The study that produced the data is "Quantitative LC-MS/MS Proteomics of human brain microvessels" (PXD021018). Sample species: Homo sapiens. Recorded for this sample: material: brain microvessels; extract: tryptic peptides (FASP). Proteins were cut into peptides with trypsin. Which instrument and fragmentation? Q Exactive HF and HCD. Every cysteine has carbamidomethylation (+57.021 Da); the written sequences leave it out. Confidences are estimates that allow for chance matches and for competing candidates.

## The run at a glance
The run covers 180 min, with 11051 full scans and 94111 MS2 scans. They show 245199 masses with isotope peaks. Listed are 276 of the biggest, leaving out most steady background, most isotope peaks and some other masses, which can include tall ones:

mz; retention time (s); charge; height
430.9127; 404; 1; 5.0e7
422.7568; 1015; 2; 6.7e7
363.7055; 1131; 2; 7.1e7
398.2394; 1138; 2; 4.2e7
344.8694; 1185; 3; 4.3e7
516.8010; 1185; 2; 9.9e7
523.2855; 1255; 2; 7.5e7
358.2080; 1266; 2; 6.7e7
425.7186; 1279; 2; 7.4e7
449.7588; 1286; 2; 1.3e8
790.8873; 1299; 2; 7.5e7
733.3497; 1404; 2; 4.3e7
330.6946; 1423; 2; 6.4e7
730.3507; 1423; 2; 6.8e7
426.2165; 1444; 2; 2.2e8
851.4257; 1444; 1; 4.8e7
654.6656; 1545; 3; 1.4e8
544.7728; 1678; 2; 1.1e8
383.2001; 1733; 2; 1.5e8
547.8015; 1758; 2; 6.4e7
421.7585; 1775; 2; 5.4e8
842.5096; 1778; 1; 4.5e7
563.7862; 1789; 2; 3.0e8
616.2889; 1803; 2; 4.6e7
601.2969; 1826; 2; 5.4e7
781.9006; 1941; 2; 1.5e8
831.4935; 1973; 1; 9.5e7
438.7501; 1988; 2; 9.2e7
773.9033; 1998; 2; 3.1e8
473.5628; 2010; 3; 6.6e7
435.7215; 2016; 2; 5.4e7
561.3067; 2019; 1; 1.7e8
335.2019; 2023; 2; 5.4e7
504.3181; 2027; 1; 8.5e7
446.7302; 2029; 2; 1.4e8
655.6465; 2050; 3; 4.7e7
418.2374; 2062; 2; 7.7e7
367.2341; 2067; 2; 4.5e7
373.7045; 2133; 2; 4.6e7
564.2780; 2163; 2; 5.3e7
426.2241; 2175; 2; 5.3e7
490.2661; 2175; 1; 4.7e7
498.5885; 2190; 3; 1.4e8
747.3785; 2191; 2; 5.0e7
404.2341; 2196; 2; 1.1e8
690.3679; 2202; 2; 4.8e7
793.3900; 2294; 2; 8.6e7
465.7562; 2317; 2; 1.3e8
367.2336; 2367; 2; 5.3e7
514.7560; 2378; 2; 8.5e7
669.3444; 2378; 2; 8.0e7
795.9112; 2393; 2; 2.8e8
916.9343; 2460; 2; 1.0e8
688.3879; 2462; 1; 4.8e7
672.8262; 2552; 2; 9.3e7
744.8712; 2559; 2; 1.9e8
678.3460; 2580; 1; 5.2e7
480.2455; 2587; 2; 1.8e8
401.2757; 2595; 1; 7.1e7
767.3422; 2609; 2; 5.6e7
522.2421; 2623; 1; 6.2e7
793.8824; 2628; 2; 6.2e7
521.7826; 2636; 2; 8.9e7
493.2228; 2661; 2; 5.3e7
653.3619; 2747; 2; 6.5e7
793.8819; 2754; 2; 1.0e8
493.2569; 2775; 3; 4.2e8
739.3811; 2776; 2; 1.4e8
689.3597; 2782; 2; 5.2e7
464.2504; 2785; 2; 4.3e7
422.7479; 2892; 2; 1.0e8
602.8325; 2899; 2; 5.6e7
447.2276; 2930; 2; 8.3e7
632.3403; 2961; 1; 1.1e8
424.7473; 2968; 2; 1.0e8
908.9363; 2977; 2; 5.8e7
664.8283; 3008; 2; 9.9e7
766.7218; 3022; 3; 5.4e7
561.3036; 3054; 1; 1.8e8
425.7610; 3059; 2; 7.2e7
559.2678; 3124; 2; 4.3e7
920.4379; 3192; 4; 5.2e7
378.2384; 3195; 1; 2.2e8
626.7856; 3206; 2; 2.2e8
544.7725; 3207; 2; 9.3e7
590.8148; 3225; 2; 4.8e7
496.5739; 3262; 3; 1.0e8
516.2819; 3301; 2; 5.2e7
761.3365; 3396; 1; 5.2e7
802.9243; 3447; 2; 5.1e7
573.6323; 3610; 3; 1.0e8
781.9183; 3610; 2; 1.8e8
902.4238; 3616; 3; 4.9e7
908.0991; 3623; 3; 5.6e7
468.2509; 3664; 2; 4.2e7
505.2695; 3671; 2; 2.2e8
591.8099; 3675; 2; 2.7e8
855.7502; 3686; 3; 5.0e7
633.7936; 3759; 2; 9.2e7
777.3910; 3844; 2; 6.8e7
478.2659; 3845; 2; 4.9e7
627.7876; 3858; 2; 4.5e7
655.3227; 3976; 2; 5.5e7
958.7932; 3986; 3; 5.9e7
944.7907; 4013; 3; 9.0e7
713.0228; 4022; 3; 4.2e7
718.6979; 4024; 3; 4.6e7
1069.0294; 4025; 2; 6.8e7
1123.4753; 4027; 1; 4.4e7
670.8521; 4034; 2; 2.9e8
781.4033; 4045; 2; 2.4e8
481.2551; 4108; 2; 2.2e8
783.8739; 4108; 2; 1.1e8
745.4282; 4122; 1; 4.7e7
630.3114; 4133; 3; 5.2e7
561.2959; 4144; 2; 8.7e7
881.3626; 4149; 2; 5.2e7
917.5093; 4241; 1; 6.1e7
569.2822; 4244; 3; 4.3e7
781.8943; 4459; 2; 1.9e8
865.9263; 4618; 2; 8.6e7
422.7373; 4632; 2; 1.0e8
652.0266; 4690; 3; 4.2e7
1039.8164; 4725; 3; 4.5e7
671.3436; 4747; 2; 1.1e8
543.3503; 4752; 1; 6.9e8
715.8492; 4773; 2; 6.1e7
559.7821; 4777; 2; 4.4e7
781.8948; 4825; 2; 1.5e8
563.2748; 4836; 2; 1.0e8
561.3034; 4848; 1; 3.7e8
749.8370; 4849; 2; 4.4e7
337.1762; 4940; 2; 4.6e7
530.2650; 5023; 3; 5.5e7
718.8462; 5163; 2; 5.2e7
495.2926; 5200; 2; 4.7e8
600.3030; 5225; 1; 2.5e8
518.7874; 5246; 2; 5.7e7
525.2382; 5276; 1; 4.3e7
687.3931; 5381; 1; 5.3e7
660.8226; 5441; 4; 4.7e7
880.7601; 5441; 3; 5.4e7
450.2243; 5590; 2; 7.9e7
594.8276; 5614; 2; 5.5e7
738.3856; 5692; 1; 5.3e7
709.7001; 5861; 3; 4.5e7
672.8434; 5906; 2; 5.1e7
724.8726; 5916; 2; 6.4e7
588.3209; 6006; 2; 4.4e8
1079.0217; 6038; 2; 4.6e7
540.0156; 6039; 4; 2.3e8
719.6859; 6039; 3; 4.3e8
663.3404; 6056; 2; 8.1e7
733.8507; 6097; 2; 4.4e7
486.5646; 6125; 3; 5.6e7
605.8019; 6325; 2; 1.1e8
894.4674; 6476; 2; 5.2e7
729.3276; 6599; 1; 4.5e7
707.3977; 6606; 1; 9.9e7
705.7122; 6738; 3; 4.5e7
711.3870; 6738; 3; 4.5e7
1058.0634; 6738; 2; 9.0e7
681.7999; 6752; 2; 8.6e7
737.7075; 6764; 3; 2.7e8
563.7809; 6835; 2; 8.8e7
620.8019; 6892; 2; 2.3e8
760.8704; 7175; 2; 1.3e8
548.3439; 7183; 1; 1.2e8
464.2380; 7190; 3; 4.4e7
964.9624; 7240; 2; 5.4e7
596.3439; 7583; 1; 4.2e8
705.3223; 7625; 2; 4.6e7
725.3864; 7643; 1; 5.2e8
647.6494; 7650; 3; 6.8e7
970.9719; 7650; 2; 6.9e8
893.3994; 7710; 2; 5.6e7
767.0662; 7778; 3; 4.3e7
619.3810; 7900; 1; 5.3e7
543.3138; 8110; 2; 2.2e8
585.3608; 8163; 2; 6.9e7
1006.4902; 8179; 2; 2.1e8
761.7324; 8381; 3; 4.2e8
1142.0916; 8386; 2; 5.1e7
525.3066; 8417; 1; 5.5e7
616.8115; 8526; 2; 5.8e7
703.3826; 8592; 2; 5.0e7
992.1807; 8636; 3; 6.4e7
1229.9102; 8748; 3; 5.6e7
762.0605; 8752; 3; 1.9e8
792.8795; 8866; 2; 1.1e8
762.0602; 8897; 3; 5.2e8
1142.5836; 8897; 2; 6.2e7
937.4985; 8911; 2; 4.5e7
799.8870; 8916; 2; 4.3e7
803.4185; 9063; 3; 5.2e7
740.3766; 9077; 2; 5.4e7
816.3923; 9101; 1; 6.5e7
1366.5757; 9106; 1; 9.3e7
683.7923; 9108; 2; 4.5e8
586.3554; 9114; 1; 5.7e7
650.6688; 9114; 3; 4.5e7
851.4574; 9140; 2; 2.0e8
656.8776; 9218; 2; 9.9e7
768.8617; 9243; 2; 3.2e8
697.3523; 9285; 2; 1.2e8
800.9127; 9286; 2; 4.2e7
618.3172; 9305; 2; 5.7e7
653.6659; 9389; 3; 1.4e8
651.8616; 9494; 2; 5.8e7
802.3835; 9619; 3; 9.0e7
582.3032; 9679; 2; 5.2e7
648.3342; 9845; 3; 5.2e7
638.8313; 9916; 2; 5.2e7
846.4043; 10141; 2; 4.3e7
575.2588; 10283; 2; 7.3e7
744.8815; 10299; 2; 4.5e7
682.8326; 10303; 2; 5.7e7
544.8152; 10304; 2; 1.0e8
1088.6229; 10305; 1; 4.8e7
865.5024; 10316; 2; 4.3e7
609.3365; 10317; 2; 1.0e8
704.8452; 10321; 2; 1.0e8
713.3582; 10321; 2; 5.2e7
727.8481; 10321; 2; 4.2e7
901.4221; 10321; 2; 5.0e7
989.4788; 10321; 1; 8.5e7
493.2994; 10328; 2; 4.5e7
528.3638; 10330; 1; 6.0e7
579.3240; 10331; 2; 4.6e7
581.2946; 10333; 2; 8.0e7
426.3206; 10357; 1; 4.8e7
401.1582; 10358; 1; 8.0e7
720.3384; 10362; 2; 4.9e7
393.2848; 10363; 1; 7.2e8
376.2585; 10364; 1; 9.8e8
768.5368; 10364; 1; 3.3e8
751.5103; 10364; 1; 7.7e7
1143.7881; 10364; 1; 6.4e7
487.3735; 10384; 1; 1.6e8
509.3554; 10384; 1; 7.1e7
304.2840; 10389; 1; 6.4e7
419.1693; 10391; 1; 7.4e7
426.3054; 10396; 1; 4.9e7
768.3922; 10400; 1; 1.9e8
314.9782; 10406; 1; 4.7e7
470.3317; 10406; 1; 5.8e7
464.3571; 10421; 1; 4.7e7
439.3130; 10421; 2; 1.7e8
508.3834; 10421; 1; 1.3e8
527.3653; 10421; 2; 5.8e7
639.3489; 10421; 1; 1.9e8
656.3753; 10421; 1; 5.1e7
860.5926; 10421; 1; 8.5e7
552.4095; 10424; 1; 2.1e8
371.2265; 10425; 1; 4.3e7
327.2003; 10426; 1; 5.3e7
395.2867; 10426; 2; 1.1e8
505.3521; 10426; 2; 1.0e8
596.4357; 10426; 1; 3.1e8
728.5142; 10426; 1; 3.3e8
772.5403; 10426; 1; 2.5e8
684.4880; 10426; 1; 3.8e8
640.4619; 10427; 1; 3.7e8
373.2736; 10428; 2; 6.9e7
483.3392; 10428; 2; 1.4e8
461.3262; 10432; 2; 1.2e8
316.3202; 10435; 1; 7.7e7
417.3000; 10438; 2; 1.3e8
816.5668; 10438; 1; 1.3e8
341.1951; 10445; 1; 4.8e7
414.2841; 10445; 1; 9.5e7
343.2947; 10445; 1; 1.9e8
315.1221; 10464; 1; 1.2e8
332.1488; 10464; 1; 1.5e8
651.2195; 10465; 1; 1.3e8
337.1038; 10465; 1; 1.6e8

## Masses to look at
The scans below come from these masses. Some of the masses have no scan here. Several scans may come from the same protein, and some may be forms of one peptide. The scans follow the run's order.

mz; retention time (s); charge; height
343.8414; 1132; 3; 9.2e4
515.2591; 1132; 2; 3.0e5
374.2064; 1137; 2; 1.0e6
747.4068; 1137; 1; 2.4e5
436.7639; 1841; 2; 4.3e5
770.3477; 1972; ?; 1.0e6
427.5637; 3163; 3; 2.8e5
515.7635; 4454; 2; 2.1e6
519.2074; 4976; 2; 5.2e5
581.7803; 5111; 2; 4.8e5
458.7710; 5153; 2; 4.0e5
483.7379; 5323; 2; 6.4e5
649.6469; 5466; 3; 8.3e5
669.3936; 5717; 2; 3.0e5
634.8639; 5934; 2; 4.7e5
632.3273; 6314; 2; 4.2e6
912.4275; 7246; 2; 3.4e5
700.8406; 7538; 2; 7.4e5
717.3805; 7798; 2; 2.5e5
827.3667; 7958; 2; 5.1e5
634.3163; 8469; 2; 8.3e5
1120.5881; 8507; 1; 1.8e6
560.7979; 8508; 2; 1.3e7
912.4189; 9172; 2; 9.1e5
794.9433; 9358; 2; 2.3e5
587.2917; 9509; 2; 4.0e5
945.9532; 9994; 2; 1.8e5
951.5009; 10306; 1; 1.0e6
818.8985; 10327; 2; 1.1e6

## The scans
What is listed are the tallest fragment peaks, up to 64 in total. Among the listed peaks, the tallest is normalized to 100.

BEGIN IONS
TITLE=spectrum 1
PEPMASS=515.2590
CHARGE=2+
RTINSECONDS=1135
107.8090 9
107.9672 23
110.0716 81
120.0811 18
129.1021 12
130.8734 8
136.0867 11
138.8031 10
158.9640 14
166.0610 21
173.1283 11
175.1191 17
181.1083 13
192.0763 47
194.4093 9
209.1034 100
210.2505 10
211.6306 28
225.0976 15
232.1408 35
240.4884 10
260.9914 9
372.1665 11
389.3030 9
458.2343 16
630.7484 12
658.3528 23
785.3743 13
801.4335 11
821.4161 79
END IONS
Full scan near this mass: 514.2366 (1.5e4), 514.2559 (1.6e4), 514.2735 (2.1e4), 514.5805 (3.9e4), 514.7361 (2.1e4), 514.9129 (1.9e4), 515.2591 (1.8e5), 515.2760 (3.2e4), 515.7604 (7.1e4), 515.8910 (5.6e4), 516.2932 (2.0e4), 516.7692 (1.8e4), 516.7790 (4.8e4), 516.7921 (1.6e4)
Peptide matches:
1. AHYSLPEGR (confidence 99%)
Ions assigned: 110.0716 -> Imm-H, 175.1191 -> y1, 181.1083 -> a2, 209.1034 -> b2, 232.1408 -> y2, 372.1665 -> b3, 458.2343 -> y4, 658.3528 -> y6, 821.4161 -> y7

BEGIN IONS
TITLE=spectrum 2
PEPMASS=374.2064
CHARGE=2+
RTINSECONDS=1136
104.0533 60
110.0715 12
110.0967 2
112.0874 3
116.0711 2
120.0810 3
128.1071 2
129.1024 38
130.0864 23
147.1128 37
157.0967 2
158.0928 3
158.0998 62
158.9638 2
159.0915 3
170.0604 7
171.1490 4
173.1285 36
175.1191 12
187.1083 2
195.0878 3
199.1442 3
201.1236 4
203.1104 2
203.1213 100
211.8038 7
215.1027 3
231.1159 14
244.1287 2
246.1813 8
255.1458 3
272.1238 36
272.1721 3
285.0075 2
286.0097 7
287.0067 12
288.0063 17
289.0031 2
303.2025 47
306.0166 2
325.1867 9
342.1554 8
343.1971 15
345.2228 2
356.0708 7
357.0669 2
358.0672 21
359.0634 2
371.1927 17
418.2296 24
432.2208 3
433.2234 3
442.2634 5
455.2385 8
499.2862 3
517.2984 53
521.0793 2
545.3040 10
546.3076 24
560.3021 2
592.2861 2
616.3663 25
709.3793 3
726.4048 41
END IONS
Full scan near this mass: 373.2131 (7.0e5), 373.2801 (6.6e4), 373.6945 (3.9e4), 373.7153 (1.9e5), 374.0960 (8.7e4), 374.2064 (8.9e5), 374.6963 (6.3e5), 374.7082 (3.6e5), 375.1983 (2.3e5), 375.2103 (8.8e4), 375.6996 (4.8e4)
Peptide matches:
1. MVVDGVK (confidence 99%)
Ions assigned: 104.0533 -> Imm-M, 129.1024 -> y1-H2O, 130.0864 -> y1-NH3, 147.1128 -> y1, 157.0967 -> internal GV, 171.1490 -> internal VV-CO, 187.1083 -> internal VD-CO, 199.1442 -> internal VV, 203.1213 -> a2, 215.1027 -> internal VD, 231.1159 -> b2, 246.1813 -> y2, 272.1238 -> internal VDG, 303.2025 -> y3, 371.1927 -> internal VVDG, 418.2296 -> y4, 499.2862 -> y5-H2O, 517.2984 -> y5, 616.3663 -> y6

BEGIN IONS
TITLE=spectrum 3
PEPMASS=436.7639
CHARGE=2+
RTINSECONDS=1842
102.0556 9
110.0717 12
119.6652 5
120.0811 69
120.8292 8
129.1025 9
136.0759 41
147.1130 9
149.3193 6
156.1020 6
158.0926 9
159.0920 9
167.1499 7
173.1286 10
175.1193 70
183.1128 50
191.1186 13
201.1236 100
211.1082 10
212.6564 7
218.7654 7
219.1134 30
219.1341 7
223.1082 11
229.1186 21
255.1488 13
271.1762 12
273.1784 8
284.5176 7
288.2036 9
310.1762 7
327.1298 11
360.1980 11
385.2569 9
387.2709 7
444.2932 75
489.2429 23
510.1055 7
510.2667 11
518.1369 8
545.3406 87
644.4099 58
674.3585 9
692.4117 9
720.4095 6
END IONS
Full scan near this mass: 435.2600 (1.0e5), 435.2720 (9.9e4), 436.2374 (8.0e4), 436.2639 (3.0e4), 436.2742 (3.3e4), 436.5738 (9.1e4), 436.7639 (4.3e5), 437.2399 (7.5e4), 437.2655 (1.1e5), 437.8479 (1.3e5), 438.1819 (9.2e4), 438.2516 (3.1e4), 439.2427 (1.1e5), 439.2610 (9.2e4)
Peptide matches:
1. EVVTGVLR (confidence 99%)
Ions assigned: 102.0556 -> a1, 158.0926 -> y1-NH3, 175.1193 -> y1, 201.1236 -> a2, 211.1082 -> b2-H2O, 229.1186 -> b2, 271.1762 -> y2-NH3, 288.2036 -> y2, 310.1762 -> b3-H2O, 387.2709 -> y3, 444.2932 -> y4, 545.3406 -> y5, 644.4099 -> y6

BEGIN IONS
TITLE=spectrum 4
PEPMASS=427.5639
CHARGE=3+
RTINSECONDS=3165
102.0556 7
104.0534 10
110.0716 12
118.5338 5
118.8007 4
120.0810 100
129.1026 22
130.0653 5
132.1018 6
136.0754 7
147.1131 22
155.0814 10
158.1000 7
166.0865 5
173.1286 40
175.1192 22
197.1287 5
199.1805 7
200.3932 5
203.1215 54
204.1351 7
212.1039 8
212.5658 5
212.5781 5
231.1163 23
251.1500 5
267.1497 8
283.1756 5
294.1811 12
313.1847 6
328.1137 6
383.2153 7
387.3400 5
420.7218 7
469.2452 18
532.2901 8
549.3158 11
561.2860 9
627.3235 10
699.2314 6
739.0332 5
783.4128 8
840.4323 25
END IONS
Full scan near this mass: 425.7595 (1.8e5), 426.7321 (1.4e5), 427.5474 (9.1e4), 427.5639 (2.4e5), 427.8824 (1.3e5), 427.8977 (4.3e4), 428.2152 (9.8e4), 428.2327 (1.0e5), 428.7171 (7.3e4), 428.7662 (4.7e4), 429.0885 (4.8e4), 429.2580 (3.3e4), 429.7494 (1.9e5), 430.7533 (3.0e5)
Peptide matches:
1. MVLPGGVDVHTR (confidence 99%)
Ions assigned: 104.0534 -> Imm-M, 110.0716 -> Imm-H, 175.1192 -> y1, 203.1215 -> a2, 212.1039 -> internal PGG, 231.1163 -> b2, 420.7218 -> y8++, 469.2452 -> y9++, 627.3235 -> y5, 783.4128 -> y7, 840.4323 -> y8

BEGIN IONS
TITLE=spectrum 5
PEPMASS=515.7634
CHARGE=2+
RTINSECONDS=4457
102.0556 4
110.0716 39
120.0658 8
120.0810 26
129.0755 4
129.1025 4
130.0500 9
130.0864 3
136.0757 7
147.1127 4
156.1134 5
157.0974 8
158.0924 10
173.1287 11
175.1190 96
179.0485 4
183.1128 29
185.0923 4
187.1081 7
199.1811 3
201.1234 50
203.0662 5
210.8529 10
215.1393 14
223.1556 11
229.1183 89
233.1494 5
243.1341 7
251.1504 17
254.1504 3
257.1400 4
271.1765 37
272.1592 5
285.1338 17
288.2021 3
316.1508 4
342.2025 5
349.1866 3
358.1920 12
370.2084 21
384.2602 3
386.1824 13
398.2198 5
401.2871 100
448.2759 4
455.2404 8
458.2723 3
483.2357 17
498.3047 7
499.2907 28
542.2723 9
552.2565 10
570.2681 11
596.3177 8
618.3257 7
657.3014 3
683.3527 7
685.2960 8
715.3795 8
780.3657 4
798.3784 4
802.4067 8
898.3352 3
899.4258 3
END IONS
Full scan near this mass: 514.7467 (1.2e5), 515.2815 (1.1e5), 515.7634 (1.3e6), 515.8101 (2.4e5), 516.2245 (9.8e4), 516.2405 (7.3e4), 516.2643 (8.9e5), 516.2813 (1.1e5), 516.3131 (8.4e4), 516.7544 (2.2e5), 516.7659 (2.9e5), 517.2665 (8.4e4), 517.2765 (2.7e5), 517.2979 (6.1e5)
Peptide matches:
1. LDSPTFHLT (confidence 99%)
Ions assigned: 102.0556 -> y1-H2O, 110.0716 -> Imm-H, 120.0658 -> y1, 120.0810 -> Imm-F, 201.1234 -> a2, 215.1393 -> y2-H2O, 229.1183 -> b2, 233.1494 -> y2, 316.1508 -> b3, 349.1866 -> y6-H2O++, 358.1920 -> y6++, 370.2084 -> y3, 386.1824 -> internal TFH, 398.2198 -> internal FHL, 483.2357 -> internal PTFH, 596.3177 -> internal PTFHL, 618.3257 -> y5, 715.3795 -> y6, 780.3657 -> b7-H2O, 798.3784 -> b7, 802.4067 -> y7, 899.4258 -> y8-H2O

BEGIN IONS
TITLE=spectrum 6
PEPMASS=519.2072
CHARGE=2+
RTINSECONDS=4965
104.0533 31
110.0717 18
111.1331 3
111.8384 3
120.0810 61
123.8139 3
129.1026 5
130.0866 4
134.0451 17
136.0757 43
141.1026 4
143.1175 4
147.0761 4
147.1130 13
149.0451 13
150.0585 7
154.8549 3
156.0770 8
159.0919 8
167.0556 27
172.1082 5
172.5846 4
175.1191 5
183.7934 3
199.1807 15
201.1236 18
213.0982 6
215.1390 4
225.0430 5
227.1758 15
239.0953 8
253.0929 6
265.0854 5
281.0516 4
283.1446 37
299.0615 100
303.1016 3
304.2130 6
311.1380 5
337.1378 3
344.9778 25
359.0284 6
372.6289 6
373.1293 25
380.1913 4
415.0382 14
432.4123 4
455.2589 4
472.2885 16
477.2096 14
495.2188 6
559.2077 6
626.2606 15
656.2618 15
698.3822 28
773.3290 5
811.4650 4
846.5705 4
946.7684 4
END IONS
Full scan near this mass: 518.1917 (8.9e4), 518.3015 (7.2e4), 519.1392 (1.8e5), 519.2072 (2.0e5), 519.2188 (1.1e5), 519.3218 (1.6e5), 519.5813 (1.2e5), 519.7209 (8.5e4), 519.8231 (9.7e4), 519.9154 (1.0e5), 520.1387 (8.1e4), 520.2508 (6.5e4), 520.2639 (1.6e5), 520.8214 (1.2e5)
Peptide matches:
1. ELHDMFMD (confidence 65%)
Ions assigned: 104.0533 -> Imm-M, 110.0717 -> Imm-H, 120.0810 -> Imm-F, 134.0451 -> y1, 215.1390 -> a2, 265.0854 -> y2, 380.1913 -> b3, 477.2096 -> b4-H2O, 495.2188 -> b4, 626.2606 -> b5, 773.3290 -> b6

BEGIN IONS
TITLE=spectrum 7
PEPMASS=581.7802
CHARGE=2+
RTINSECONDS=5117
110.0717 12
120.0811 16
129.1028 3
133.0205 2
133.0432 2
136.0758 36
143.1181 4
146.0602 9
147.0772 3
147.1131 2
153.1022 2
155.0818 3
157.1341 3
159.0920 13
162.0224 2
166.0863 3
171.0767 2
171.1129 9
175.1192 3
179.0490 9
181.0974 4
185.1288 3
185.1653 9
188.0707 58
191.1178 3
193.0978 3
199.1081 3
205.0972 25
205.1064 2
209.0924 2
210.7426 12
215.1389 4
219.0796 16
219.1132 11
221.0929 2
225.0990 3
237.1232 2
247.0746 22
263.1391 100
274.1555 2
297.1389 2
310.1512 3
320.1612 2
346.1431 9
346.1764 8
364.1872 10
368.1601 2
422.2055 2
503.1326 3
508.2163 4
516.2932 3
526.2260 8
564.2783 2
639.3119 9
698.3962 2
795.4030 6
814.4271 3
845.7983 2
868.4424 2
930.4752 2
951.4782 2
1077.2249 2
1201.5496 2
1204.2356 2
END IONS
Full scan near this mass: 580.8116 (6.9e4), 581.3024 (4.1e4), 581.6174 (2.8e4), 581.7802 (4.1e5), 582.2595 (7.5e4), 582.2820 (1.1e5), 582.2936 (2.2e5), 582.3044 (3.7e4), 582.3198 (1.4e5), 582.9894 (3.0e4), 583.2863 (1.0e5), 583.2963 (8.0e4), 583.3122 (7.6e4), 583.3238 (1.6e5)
Peptide matches:
1. TAHSELVGYW (confidence 99%)
Ions assigned: 110.0717 -> Imm-H, 136.0758 -> Imm-Y, 155.0818 -> b2-H2O, 159.0920 -> Imm-W, 205.0972 -> y1, 310.1512 -> b3, 320.1612 -> b6++, 368.1601 -> y2, 508.2163 -> b5-H2O, 526.2260 -> b5, 639.3119 -> b6, 795.4030 -> b8

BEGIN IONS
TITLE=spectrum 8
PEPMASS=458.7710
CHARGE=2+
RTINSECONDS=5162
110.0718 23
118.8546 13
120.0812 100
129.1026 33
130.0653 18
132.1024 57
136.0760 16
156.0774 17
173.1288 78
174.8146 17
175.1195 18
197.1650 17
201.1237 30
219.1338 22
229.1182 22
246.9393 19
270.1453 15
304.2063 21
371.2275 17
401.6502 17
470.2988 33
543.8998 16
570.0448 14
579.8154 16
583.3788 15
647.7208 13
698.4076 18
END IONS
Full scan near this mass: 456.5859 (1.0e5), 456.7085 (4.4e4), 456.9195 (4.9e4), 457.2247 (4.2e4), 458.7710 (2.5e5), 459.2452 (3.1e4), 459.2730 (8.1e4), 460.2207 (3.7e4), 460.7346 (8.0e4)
Peptide matches:
1. KIEVLDSL (confidence 99%)
Ions assigned: 132.1024 -> y1, 201.1237 -> y2-H2O, 219.1338 -> y2, 371.2275 -> b3, 470.2988 -> b4, 583.3788 -> b5, 698.4076 -> b6

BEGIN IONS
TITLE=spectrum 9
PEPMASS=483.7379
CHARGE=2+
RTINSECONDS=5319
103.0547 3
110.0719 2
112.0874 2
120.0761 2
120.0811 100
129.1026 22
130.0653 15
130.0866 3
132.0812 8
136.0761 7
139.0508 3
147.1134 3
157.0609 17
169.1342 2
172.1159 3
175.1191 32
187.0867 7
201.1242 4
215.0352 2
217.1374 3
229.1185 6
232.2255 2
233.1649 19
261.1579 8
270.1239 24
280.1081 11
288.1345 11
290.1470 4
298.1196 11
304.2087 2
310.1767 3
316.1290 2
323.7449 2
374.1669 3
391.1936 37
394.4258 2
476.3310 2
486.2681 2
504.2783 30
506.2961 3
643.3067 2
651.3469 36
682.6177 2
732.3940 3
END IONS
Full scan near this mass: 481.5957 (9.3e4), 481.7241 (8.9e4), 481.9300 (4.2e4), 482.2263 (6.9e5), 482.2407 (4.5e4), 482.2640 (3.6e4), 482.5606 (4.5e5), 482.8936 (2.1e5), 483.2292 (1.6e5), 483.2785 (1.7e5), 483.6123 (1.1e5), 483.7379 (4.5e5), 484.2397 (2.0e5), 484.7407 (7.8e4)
Peptide matches:
1. EWFLTDR (confidence 99%)
Ions assigned: 112.0874 -> Imm-R-NH3, 120.0811 -> Imm-F, 175.1191 -> y1, 233.1649 -> internal FL-CO, 261.1579 -> internal FL, 288.1345 -> a2, 290.1470 -> y2, 298.1196 -> b2-H2O, 316.1290 -> b2, 374.1669 -> y3-NH3, 391.1936 -> y3, 486.2681 -> y4-H2O, 504.2783 -> y4, 651.3469 -> y5

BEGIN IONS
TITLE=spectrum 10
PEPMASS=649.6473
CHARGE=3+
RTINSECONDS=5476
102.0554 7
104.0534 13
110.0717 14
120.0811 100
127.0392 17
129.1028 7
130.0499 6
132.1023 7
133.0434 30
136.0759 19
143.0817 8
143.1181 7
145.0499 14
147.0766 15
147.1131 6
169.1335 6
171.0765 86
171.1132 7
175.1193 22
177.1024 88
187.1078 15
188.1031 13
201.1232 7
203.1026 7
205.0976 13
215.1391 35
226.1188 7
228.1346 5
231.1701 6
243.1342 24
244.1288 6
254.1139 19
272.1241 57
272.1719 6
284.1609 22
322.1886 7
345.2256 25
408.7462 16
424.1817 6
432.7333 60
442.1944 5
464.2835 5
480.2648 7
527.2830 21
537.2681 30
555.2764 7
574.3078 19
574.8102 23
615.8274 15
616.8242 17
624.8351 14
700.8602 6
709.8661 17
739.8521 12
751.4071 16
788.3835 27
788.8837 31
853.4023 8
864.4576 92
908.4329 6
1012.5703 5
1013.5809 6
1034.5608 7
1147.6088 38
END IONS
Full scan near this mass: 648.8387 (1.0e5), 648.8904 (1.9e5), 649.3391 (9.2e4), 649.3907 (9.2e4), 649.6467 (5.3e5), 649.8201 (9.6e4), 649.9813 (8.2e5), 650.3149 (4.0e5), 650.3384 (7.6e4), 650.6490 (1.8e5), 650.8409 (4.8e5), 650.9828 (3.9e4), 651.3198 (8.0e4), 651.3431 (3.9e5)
Peptide matches:
1. LEEPMDTEADLQFRPR (confidence 90%)
Ions assigned: 102.0554 -> Imm-E, 104.0534 -> Imm-M, 120.0811 -> Imm-F, 175.1193 -> y1, 215.1391 -> a2, 243.1342 -> b2, 272.1719 -> y2, 408.7462 -> y6++, 616.8242 -> y10++, 739.8521 -> y12++, 788.3835 -> y13++, 788.8837 -> y13++ M+1

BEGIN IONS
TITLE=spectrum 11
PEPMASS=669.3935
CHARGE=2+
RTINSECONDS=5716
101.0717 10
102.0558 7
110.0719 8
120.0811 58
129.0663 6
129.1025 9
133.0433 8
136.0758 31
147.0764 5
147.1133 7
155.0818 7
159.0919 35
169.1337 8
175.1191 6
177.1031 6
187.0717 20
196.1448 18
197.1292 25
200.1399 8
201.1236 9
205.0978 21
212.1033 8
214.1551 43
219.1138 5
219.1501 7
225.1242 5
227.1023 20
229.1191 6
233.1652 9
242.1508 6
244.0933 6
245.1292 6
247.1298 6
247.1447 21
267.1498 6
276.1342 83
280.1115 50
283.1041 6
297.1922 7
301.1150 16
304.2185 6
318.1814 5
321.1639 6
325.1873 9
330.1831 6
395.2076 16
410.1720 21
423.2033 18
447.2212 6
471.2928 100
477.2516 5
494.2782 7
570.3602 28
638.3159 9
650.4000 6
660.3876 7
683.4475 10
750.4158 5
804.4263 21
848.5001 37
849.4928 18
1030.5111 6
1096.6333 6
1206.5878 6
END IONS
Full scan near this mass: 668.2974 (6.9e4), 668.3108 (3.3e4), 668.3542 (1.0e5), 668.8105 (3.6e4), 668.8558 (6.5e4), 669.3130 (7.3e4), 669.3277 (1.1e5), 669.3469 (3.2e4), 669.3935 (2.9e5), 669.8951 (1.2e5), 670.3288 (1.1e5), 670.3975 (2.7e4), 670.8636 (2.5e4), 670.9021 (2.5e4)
Peptide matches:
1. QIGENLIVPGGIK (confidence 90%)
Ions assigned: 101.0717 -> a1, 102.0558 -> Imm-E, 129.1025 -> y1-H2O, 147.1133 -> y1, 212.1033 -> internal PGG, 214.1551 -> a2, 225.1242 -> b2-NH3, 242.1508 -> b2, 283.1041 -> internal GEN-H2O, 301.1150 -> internal GEN, 325.1873 -> internal PGGI, 471.2928 -> y5, 570.3602 -> y6, 638.3159 -> b6-NH3, 660.3876 -> prec-H2O++, 683.4475 -> y7, 750.4158 -> b7-H2O, 849.4928 -> b8-H2O, 1096.6333 -> y11

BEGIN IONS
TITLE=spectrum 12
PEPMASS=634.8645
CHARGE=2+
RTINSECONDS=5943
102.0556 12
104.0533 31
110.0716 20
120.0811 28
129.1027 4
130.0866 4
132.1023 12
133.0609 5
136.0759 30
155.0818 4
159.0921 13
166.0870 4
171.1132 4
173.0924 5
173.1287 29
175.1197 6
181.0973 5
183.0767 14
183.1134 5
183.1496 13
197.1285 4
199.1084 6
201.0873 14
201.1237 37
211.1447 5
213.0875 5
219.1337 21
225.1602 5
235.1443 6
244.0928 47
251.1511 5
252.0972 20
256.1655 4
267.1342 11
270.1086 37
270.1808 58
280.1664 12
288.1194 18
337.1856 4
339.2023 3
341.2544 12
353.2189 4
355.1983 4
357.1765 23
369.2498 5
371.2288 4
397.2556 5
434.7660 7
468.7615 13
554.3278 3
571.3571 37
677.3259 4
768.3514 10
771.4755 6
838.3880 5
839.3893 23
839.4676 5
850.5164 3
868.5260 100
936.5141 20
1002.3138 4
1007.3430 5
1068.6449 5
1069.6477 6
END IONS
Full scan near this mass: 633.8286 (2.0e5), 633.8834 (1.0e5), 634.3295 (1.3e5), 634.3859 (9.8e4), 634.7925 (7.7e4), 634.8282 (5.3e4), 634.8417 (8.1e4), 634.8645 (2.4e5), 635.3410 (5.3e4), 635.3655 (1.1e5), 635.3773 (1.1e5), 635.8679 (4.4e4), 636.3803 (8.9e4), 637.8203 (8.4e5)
Peptide matches:
1. EASLPTVPVLSR (confidence 99%)
Ions assigned: 102.0556 -> a1, 173.0924 -> a2, 175.1197 -> y1, 183.0767 -> b2-H2O, 201.0873 -> b2, 270.1086 -> b3-H2O, 288.1194 -> b3, 434.7660 -> y8++, 554.3278 -> y5-NH3, 571.3571 -> y5, 771.4755 -> y7, 850.5164 -> y8-H2O, 868.5260 -> y8, 1068.6449 -> y10, 1069.6477 -> y10 M+1

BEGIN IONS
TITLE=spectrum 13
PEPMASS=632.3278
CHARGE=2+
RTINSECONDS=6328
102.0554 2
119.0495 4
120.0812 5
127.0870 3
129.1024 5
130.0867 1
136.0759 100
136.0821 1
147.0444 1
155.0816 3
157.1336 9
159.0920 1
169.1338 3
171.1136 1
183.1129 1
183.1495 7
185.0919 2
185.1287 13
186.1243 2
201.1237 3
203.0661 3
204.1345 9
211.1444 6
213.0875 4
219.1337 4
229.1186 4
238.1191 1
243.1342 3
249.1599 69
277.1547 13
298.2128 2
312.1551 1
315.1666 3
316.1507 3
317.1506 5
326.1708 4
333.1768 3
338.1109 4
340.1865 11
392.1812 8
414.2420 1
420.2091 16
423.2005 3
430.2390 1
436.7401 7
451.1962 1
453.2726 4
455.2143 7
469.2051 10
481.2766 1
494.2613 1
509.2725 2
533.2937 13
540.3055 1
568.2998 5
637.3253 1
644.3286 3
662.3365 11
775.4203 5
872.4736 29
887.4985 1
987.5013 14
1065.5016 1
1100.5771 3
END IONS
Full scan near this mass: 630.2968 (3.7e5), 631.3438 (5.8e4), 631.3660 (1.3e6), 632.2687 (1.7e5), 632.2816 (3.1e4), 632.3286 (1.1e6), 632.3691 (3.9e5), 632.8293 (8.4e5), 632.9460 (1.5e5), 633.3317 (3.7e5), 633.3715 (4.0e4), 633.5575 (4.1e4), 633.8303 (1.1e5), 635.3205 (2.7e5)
Peptide matches:
1. YLDPLELSEGK (confidence 99%)
Ions assigned: 102.0554 -> Imm-E, 129.1024 -> y1-H2O, 130.0867 -> y1-NH3, 136.0759 -> Imm-Y, 183.1129 -> internal LS-H2O, 183.1495 -> internal PL-CO, 185.0919 -> internal DP-CO, 186.1243 -> y2-H2O, 201.1237 -> internal LS, 204.1345 -> y2, 211.1444 -> internal PL, 213.0875 -> internal DP, 229.1186 -> internal LD, 243.1342 -> internal LE, 249.1599 -> a2, 277.1547 -> b2, 315.1666 -> y3-H2O, 316.1507 -> y3-NH3, 326.1708 -> internal LDP, 333.1768 -> y3, 340.1865 -> internal PLE, 392.1812 -> b3, 420.2091 -> y4, 436.7401 -> y8++, 453.2726 -> internal PLEL, 455.2143 -> internal DPLE, 533.2937 -> y5, 540.3055 -> internal PLELS, 644.3286 -> y6-H2O, 662.3365 -> y6, 775.4203 -> y7, 872.4736 -> y8, 987.5013 -> y9, 1100.5771 -> y10

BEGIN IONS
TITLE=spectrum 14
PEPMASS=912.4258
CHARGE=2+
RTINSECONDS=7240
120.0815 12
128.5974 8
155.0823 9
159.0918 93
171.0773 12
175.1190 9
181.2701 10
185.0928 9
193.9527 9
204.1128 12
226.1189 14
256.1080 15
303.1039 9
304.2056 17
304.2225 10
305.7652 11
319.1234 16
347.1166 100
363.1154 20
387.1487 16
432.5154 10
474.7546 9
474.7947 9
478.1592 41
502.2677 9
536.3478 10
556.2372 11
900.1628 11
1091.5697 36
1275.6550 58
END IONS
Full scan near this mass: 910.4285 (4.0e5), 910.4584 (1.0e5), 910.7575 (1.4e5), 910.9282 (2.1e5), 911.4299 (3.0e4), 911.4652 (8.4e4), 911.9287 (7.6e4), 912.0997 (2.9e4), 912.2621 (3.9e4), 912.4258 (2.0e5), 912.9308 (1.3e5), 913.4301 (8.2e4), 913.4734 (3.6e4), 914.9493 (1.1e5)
Peptide matches:
1. WCMAPSPSNGAELLYK (confidence 85%)
Ions assigned: 159.0918 -> Imm-W, 185.0928 -> internal PS, 319.1234 -> a2, 347.1166 -> b2, 363.1154 -> internal CMA, 478.1592 -> b3, 536.3478 -> y4, 556.2372 -> internal PSNGAE, 1091.5697 -> y10, 1275.6550 -> y12

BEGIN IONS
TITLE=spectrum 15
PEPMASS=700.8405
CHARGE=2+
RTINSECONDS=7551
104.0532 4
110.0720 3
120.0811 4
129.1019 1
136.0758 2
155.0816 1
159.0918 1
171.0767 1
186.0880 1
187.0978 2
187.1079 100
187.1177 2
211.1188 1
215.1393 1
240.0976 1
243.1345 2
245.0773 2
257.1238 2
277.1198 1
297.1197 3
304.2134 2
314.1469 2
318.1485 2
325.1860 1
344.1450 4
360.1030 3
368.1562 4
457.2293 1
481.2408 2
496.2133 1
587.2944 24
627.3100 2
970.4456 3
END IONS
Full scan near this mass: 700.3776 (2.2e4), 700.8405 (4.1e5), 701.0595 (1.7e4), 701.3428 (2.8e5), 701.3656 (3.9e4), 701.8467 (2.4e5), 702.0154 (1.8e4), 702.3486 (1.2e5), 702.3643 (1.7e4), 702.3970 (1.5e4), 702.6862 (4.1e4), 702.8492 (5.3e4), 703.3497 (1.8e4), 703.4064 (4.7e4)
Peptide matches:
1. LEQGQAIDDLMPA (confidence 80%)
Ions assigned: 104.0532 -> Imm-M, 186.0880 -> internal QG, 187.1079 -> y2, 215.1393 -> a2, 243.1345 -> b2, 257.1238 -> internal GQA, 314.1469 -> internal QGQ, 318.1485 -> y3, 344.1450 -> internal IDD, 457.2293 -> internal IDDL, 627.3100 -> b6, 970.4456 -> b9

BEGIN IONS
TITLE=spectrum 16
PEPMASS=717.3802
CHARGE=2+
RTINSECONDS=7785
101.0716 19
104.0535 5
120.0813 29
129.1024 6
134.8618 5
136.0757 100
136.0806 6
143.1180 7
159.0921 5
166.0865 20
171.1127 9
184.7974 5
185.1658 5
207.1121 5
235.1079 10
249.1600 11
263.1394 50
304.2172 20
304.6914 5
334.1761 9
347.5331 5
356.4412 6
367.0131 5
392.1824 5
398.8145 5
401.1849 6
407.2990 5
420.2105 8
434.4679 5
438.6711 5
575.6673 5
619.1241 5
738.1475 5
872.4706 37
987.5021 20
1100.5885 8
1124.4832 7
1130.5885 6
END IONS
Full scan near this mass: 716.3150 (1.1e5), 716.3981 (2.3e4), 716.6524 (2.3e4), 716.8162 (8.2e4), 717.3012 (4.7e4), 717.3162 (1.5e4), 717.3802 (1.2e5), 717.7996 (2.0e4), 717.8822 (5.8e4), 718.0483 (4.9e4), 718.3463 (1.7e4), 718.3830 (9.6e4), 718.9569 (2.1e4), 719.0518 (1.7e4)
Compared with scan 13, this peptide measures about 170.10 Da heavier. Recurring here: that scan's y4, y8, y9 and y10.
Peptide matches:
1. VAYLDPLELSEGK (confidence 90%)
Ions assigned: 129.1024 -> y1-H2O, 136.0757 -> Imm-Y, 143.1180 -> a2, 171.1127 -> b2, 207.1121 -> internal AY-CO, 235.1079 -> internal AY, 334.1761 -> b3, 392.1824 -> internal YLD, 420.2105 -> y4, 872.4706 -> y8, 987.5021 -> y9, 1100.5885 -> y10

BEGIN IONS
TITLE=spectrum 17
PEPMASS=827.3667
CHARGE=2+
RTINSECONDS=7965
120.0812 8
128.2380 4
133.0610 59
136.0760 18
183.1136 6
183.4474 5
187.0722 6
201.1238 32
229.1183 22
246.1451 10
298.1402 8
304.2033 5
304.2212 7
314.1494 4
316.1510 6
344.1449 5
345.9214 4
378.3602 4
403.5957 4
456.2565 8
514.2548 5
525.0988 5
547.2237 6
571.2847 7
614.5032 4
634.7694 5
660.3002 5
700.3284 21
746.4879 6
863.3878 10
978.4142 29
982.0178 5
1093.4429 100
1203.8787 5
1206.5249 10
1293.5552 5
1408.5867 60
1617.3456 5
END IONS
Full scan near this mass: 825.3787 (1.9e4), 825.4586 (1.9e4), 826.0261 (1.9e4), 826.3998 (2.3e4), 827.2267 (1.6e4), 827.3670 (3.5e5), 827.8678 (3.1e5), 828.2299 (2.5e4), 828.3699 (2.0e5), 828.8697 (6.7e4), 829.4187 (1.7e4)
Peptide matches:
1. DALRDEYDDLSDLN (confidence 99%)
Ions assigned: 133.0610 -> y1, 136.0760 -> Imm-Y, 183.1136 -> internal LS-H2O, 187.0722 -> b2, 201.1238 -> internal LS, 229.1183 -> y2-NH3, 246.1451 -> y2, 298.1402 -> internal DLS-H2O, 316.1510 -> internal DLS, 344.1449 -> y3-NH3, 456.2565 -> b4, 547.2237 -> b9++, 571.2847 -> b5, 700.3284 -> b6, 863.3878 -> b7, 978.4142 -> b8, 1093.4429 -> b9, 1206.5249 -> b10, 1293.5552 -> b11, 1408.5867 -> b12

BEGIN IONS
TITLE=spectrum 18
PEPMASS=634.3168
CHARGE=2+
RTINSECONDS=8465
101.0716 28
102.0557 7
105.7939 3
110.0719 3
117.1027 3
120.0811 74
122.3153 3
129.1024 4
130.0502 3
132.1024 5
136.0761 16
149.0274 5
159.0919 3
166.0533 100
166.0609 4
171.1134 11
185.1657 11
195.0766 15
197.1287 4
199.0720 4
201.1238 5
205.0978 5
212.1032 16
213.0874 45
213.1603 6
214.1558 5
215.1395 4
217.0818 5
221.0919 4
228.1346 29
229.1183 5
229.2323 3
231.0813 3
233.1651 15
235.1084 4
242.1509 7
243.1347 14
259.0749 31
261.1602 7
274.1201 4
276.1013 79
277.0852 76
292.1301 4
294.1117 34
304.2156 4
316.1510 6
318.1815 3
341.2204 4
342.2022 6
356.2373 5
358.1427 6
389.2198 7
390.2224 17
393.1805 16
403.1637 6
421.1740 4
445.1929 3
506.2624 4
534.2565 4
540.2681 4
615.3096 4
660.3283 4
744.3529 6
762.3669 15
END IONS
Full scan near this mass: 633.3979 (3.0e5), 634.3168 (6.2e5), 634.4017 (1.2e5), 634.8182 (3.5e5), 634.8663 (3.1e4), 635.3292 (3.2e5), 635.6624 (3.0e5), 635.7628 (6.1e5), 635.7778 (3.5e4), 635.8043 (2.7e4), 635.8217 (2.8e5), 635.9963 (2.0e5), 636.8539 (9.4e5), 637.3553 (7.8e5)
Peptide matches:
1. LGFSEVELVQM[Oxidation] (confidence 99%)
Ions assigned: 101.0716 -> Imm-Q, 102.0557 -> Imm-E, 120.0811 -> Imm-F, 166.0533 -> y1, 171.1134 -> b2, 185.1657 -> internal LV-CO, 199.0720 -> internal SE-H2O, 201.1238 -> internal EV-CO, 205.0978 -> internal GF, 213.1603 -> internal LV, 215.1395 -> internal EL-CO, 217.0818 -> internal SE, 228.1346 -> internal VQ, 229.1183 -> internal EV, 235.1084 -> internal FS, 243.1347 -> internal EL, 274.1201 -> internal GFS-H2O, 276.1013 -> y2-H2O, 277.0852 -> y2-NH3, 292.1301 -> internal GFS, 294.1117 -> y2, 316.1510 -> internal SEV, 318.1815 -> b3, 341.2204 -> internal LVQ, 342.2022 -> internal VEL, 393.1805 -> y3, 421.1740 -> internal GFSE, 445.1929 -> internal SEVE, 506.2624 -> y4, 534.2565 -> b5, 615.3096 -> b6-H2O, 744.3529 -> b7-H2O, 762.3669 -> b7

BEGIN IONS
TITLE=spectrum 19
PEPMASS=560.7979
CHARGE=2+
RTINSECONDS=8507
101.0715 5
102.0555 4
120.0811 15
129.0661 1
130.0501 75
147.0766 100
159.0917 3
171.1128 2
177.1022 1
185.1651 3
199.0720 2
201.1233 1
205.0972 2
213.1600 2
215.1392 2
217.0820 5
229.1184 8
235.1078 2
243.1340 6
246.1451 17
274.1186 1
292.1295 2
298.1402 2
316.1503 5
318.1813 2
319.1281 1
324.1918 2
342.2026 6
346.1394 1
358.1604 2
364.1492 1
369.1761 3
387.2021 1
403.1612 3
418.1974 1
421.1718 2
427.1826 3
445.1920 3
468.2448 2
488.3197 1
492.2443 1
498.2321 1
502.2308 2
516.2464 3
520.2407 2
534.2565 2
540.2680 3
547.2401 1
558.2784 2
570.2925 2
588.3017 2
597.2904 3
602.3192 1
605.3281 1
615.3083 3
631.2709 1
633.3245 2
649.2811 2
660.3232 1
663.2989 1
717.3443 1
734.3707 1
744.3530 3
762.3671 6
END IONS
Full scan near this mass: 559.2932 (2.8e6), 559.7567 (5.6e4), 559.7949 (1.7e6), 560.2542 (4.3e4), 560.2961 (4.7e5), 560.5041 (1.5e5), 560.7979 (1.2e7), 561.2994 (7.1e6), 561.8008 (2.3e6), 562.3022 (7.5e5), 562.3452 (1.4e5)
Against scan 18, the neutral mass is about 147.04 Da lighter. Recurring here: scan 18's b2, b3, b5 and b7. Shifted by that mass: that scan's y2 to 147.0766 (y1 here), y3 to 246.1451 (y2 here).
Peptide matches:
1. LGFSEVELVQ (confidence 99%)
Ions assigned: 101.0715 -> Imm-Q, 102.0555 -> Imm-E, 120.0811 -> Imm-F, 129.0661 -> y1-H2O, 130.0501 -> y1-NH3, 147.0766 -> y1, 171.1128 -> b2, 177.1022 -> internal GF-CO, 185.1651 -> internal LV-CO, 199.0720 -> internal SE-H2O, 205.0972 -> internal GF, 213.1600 -> internal LV, 215.1392 -> internal EL-CO, 217.0820 -> internal SE, 229.1184 -> y2-NH3, 235.1078 -> internal FS, 243.1340 -> internal EL, 246.1451 -> y2, 274.1186 -> internal GFS-H2O, 292.1295 -> internal GFS, 298.1402 -> internal SEV-H2O, 316.1503 -> internal SEV, 318.1813 -> b3, 342.2026 -> y3-NH3, 346.1394 -> internal FSE-H2O, 358.1604 -> internal EVE, 364.1492 -> internal FSE, 387.2021 -> b4-H2O, 421.1718 -> internal GFSE, 445.1920 -> internal SEVE, 516.2464 -> b5-H2O, 534.2565 -> b5, 605.3281 -> a6, 615.3083 -> b6-H2O, 633.3245 -> b6, 734.3707 -> a7, 744.3530 -> b7-H2O, 762.3671 -> b7

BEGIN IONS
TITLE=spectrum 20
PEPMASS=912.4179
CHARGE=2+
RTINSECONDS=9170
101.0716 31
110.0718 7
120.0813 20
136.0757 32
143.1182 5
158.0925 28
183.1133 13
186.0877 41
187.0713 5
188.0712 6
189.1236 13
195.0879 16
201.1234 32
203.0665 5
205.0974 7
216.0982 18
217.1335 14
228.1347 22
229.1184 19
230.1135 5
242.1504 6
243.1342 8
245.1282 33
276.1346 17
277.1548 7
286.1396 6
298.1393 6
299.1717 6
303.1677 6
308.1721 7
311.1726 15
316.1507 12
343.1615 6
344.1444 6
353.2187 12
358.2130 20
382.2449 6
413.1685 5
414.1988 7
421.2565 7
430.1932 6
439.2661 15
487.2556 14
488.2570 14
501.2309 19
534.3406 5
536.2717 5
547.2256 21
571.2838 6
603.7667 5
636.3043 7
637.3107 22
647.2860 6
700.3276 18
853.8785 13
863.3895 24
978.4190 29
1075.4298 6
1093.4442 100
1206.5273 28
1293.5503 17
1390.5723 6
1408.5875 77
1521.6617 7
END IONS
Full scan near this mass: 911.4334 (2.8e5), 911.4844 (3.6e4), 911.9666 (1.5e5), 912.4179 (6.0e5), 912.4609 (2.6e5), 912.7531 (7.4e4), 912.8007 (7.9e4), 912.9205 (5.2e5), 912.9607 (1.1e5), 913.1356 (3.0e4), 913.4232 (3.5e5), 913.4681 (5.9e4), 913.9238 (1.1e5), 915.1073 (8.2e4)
Against scan 17, the neutral mass is about 170.10 Da heavier. Shared peaks include scan 17's b6, b7, b8, b9, b9++, b10, b11 and b12. Moved by the same mass: that scan's y1 to 303.1677 (y3 here).
Peptide matches:
1. DALRDEYDDLSDLNAV (confidence 99%)
Ions assigned: 136.0757 -> Imm-Y, 158.0925 -> internal NA-CO, 183.1133 -> internal LS-H2O, 186.0877 -> internal NA, 187.0713 -> b2, 189.1236 -> y2, 201.1234 -> internal LS, 203.0665 -> internal SD, 228.1347 -> internal LN, 229.1184 -> internal DL, 286.1396 -> y3-NH3, 298.1393 -> internal DLS-H2O, 299.1717 -> internal LNA, 303.1677 -> y3, 316.1507 -> internal DLS, 343.1615 -> internal DLN, 344.1444 -> internal DDL, 414.1988 -> internal DLNA, 430.1932 -> internal SDLN, 547.2256 -> b9++, 571.2838 -> b5, 603.7667 -> b10++, 647.2860 -> b11++, 700.3276 -> b6, 853.8785 -> b15++, 863.3895 -> b7, 978.4190 -> b8, 1075.4298 -> b9-H2O, 1093.4442 -> b9, 1206.5273 -> b10, 1293.5503 -> b11, 1390.5723 -> b12-H2O, 1408.5875 -> b12, 1521.6617 -> b13

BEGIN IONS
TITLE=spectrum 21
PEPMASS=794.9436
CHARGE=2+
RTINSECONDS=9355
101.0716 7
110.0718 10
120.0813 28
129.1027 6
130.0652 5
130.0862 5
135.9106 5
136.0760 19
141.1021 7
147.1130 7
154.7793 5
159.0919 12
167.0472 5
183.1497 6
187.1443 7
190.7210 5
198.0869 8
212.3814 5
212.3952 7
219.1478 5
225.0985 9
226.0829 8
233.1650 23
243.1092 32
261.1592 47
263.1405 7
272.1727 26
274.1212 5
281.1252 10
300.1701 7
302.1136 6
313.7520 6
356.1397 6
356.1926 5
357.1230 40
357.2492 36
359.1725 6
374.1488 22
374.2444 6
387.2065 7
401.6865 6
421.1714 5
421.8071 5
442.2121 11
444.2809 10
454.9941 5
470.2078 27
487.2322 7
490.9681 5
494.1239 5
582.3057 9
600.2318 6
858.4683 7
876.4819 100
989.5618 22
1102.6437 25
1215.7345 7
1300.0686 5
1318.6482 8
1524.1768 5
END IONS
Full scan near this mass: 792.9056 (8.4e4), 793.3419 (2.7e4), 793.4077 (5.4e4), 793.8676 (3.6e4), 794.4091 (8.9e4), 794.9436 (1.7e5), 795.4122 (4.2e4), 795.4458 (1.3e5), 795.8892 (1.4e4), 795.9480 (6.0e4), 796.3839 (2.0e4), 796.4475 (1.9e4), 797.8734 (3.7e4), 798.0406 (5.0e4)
Peptide matches:
1. QNMLLIPTSFSPLK (confidence 99%)
Ions assigned: 101.0716 -> a1, 120.0813 -> Imm-F, 129.1027 -> y1-H2O, 130.0862 -> y1-NH3, 147.1130 -> y1, 225.0985 -> b2-H2O, 226.0829 -> b2-NH3, 243.1092 -> b2, 356.1397 -> b3-H2O, 357.1230 -> b3-NH3, 357.2492 -> y3, 359.1725 -> internal NML, 374.1488 -> b3, 444.2809 -> y4, 470.2078 -> b4-NH3, 487.2322 -> b4, 582.3057 -> b5-H2O, 858.4683 -> y8-H2O, 876.4819 -> y8, 989.5618 -> y9, 1102.6437 -> y10, 1215.7345 -> y11

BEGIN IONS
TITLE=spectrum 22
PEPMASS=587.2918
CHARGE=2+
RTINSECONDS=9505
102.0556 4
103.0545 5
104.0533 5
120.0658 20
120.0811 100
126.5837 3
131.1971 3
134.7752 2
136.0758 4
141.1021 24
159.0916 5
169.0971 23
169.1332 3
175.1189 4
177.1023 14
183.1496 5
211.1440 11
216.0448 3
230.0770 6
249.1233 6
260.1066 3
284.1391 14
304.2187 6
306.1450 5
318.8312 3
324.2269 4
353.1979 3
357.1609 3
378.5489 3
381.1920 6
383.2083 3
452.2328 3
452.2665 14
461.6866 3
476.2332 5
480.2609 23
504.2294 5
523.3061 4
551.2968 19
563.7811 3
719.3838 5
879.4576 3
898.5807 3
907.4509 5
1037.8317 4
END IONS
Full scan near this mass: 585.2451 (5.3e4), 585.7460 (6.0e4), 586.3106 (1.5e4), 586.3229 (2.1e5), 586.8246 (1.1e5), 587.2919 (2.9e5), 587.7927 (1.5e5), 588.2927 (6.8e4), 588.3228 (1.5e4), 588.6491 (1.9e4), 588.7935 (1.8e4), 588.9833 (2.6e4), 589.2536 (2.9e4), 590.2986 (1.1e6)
Peptide matches:
1. APPWVPAMGFT (confidence 99%)
Ions assigned: 102.0556 -> y1-H2O, 104.0533 -> Imm-M, 120.0658 -> y1, 120.0811 -> Imm-F, 141.1021 -> a2, 159.0916 -> Imm-W, 169.0971 -> b2, 249.1233 -> y2-H2O, 260.1066 -> internal AMG, 284.1391 -> internal PW, 306.1450 -> y3-H2O, 357.1609 -> internal PAMG, 381.1920 -> internal PPW, 383.2083 -> internal PWV, 452.2328 -> b4, 480.2609 -> internal PPWV, 504.2294 -> internal PAMGF, 523.3061 -> a5, 551.2968 -> b5, 719.3838 -> b7, 879.4576 -> a9, 907.4509 -> b9

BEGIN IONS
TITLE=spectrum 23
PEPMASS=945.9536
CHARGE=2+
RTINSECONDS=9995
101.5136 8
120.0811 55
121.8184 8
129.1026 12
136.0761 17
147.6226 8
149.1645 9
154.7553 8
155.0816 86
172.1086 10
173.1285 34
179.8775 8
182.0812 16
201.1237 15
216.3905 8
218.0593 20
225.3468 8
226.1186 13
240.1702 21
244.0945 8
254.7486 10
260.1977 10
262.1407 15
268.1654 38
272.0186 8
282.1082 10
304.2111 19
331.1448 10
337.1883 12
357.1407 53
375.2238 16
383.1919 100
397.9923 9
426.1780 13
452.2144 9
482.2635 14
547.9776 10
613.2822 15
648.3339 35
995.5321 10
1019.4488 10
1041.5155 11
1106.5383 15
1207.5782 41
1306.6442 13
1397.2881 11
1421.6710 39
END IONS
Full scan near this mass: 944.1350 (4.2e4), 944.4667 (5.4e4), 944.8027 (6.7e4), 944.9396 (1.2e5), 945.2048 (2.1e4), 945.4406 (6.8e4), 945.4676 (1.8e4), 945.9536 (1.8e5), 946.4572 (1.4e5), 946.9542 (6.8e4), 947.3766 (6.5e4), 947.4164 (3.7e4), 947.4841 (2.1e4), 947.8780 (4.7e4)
Peptide matches:
1. DSPGIDVTTELDSWIDK (confidence 99%)
Ions assigned: 129.1026 -> y1-H2O, 262.1407 -> y2, 268.1654 -> internal PGI, 282.1082 -> b3-H2O, 357.1407 -> b4, 375.2238 -> y3, 383.1919 -> internal PGID, 452.2144 -> b5-H2O, 482.2635 -> internal PGIDV, 648.3339 -> y5, 1106.5383 -> y9, 1207.5782 -> y10, 1306.6442 -> y11, 1421.6710 -> y12

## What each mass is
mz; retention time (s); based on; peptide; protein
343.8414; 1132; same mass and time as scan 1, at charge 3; AHYSLPEGR; BCAM
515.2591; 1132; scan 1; AHYSLPEGR; BCAM
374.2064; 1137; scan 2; MVVDGVK; CKB
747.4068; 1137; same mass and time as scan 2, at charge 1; MVVDGVK; CKB
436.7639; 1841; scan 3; EVVTGVLR; AGK
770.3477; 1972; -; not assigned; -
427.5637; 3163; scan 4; MVLPGGVDVHTR; DPYSL4
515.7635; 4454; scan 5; LDSPTFHLT; BCAM
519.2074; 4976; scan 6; ELHDMFMD (uncertain); STX1A (or a close relative), if the peptide is right
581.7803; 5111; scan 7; TAHSELVGYW; NIPSNAP3A
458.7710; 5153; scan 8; KIEVLDSL; MFN2
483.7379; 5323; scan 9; EWFLTDR; BCAM
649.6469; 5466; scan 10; LEEPMDTEADLQFRPR; PSMD3
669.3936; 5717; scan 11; QIGENLIVPGGIK; DPYSL4
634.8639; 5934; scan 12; EASLPTVPVLSR; BCAM
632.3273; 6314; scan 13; YLDPLELSEGK; BCAM
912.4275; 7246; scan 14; WCMAPSPSNGAELLYK; REEP5
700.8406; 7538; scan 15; LEQGQAIDDLMPA (uncertain); CKB, if the peptide is right
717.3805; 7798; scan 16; VAYLDPLELSEGK; BCAM
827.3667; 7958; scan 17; DALRDEYDDLSDLN; PGRMC2
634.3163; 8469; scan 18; LGFSEVELVQM[Oxidation]; CKB
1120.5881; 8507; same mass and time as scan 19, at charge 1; LGFSEVELVQ; CKB
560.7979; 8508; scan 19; LGFSEVELVQ; CKB
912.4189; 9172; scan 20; DALRDEYDDLSDLNAV; PGRMC2
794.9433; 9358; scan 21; QNMLLIPTSFSPLK; NIPSNAP3A
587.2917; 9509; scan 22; APPWVPAMGFT; TSPO
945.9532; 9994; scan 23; DSPGIDVTTELDSWIDK; MFN2
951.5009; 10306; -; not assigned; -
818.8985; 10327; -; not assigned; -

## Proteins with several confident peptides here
- Scans 1, 5, 9, 12, 13 and 16: 6 peptides of Basal cell adhesion molecule (BCAM, P50895). These scans cover residues 65-71, 239-247, 251-259, 358-370 and 425-436 of its 628 residues.
- Scans 2, 18 and 19: 3 peptides of Creatine kinase B-type (CKB, P12277). These scans cover residues 342-358 of its 381 residues. Scan 15 may belong here too.
- Scans 4 and 11: 2 peptides of Dihydropyrimidinase-related protein 4 (DPYSL4, O14531). These scans cover residues 44-56 and 64-75 of its 572 residues.
- Scans 7 and 21: 2 peptides of Protein NipSnap homolog 3A (NIPSNAP3A, Q9UFN0). These scans cover residues 64-73 and 234-247 of its 247 residues.
- Scans 8 and 23: 2 peptides of Mitofusin-2 (MFN2, O95140). These scans cover residues 199-215 and 720-727 of its 757 residues.
- Scans 17 and 20: 2 peptides of Membrane-associated progesterone receptor component 2 (PGRMC2, O15173). These scans cover residues 163-178 of its 223 residues.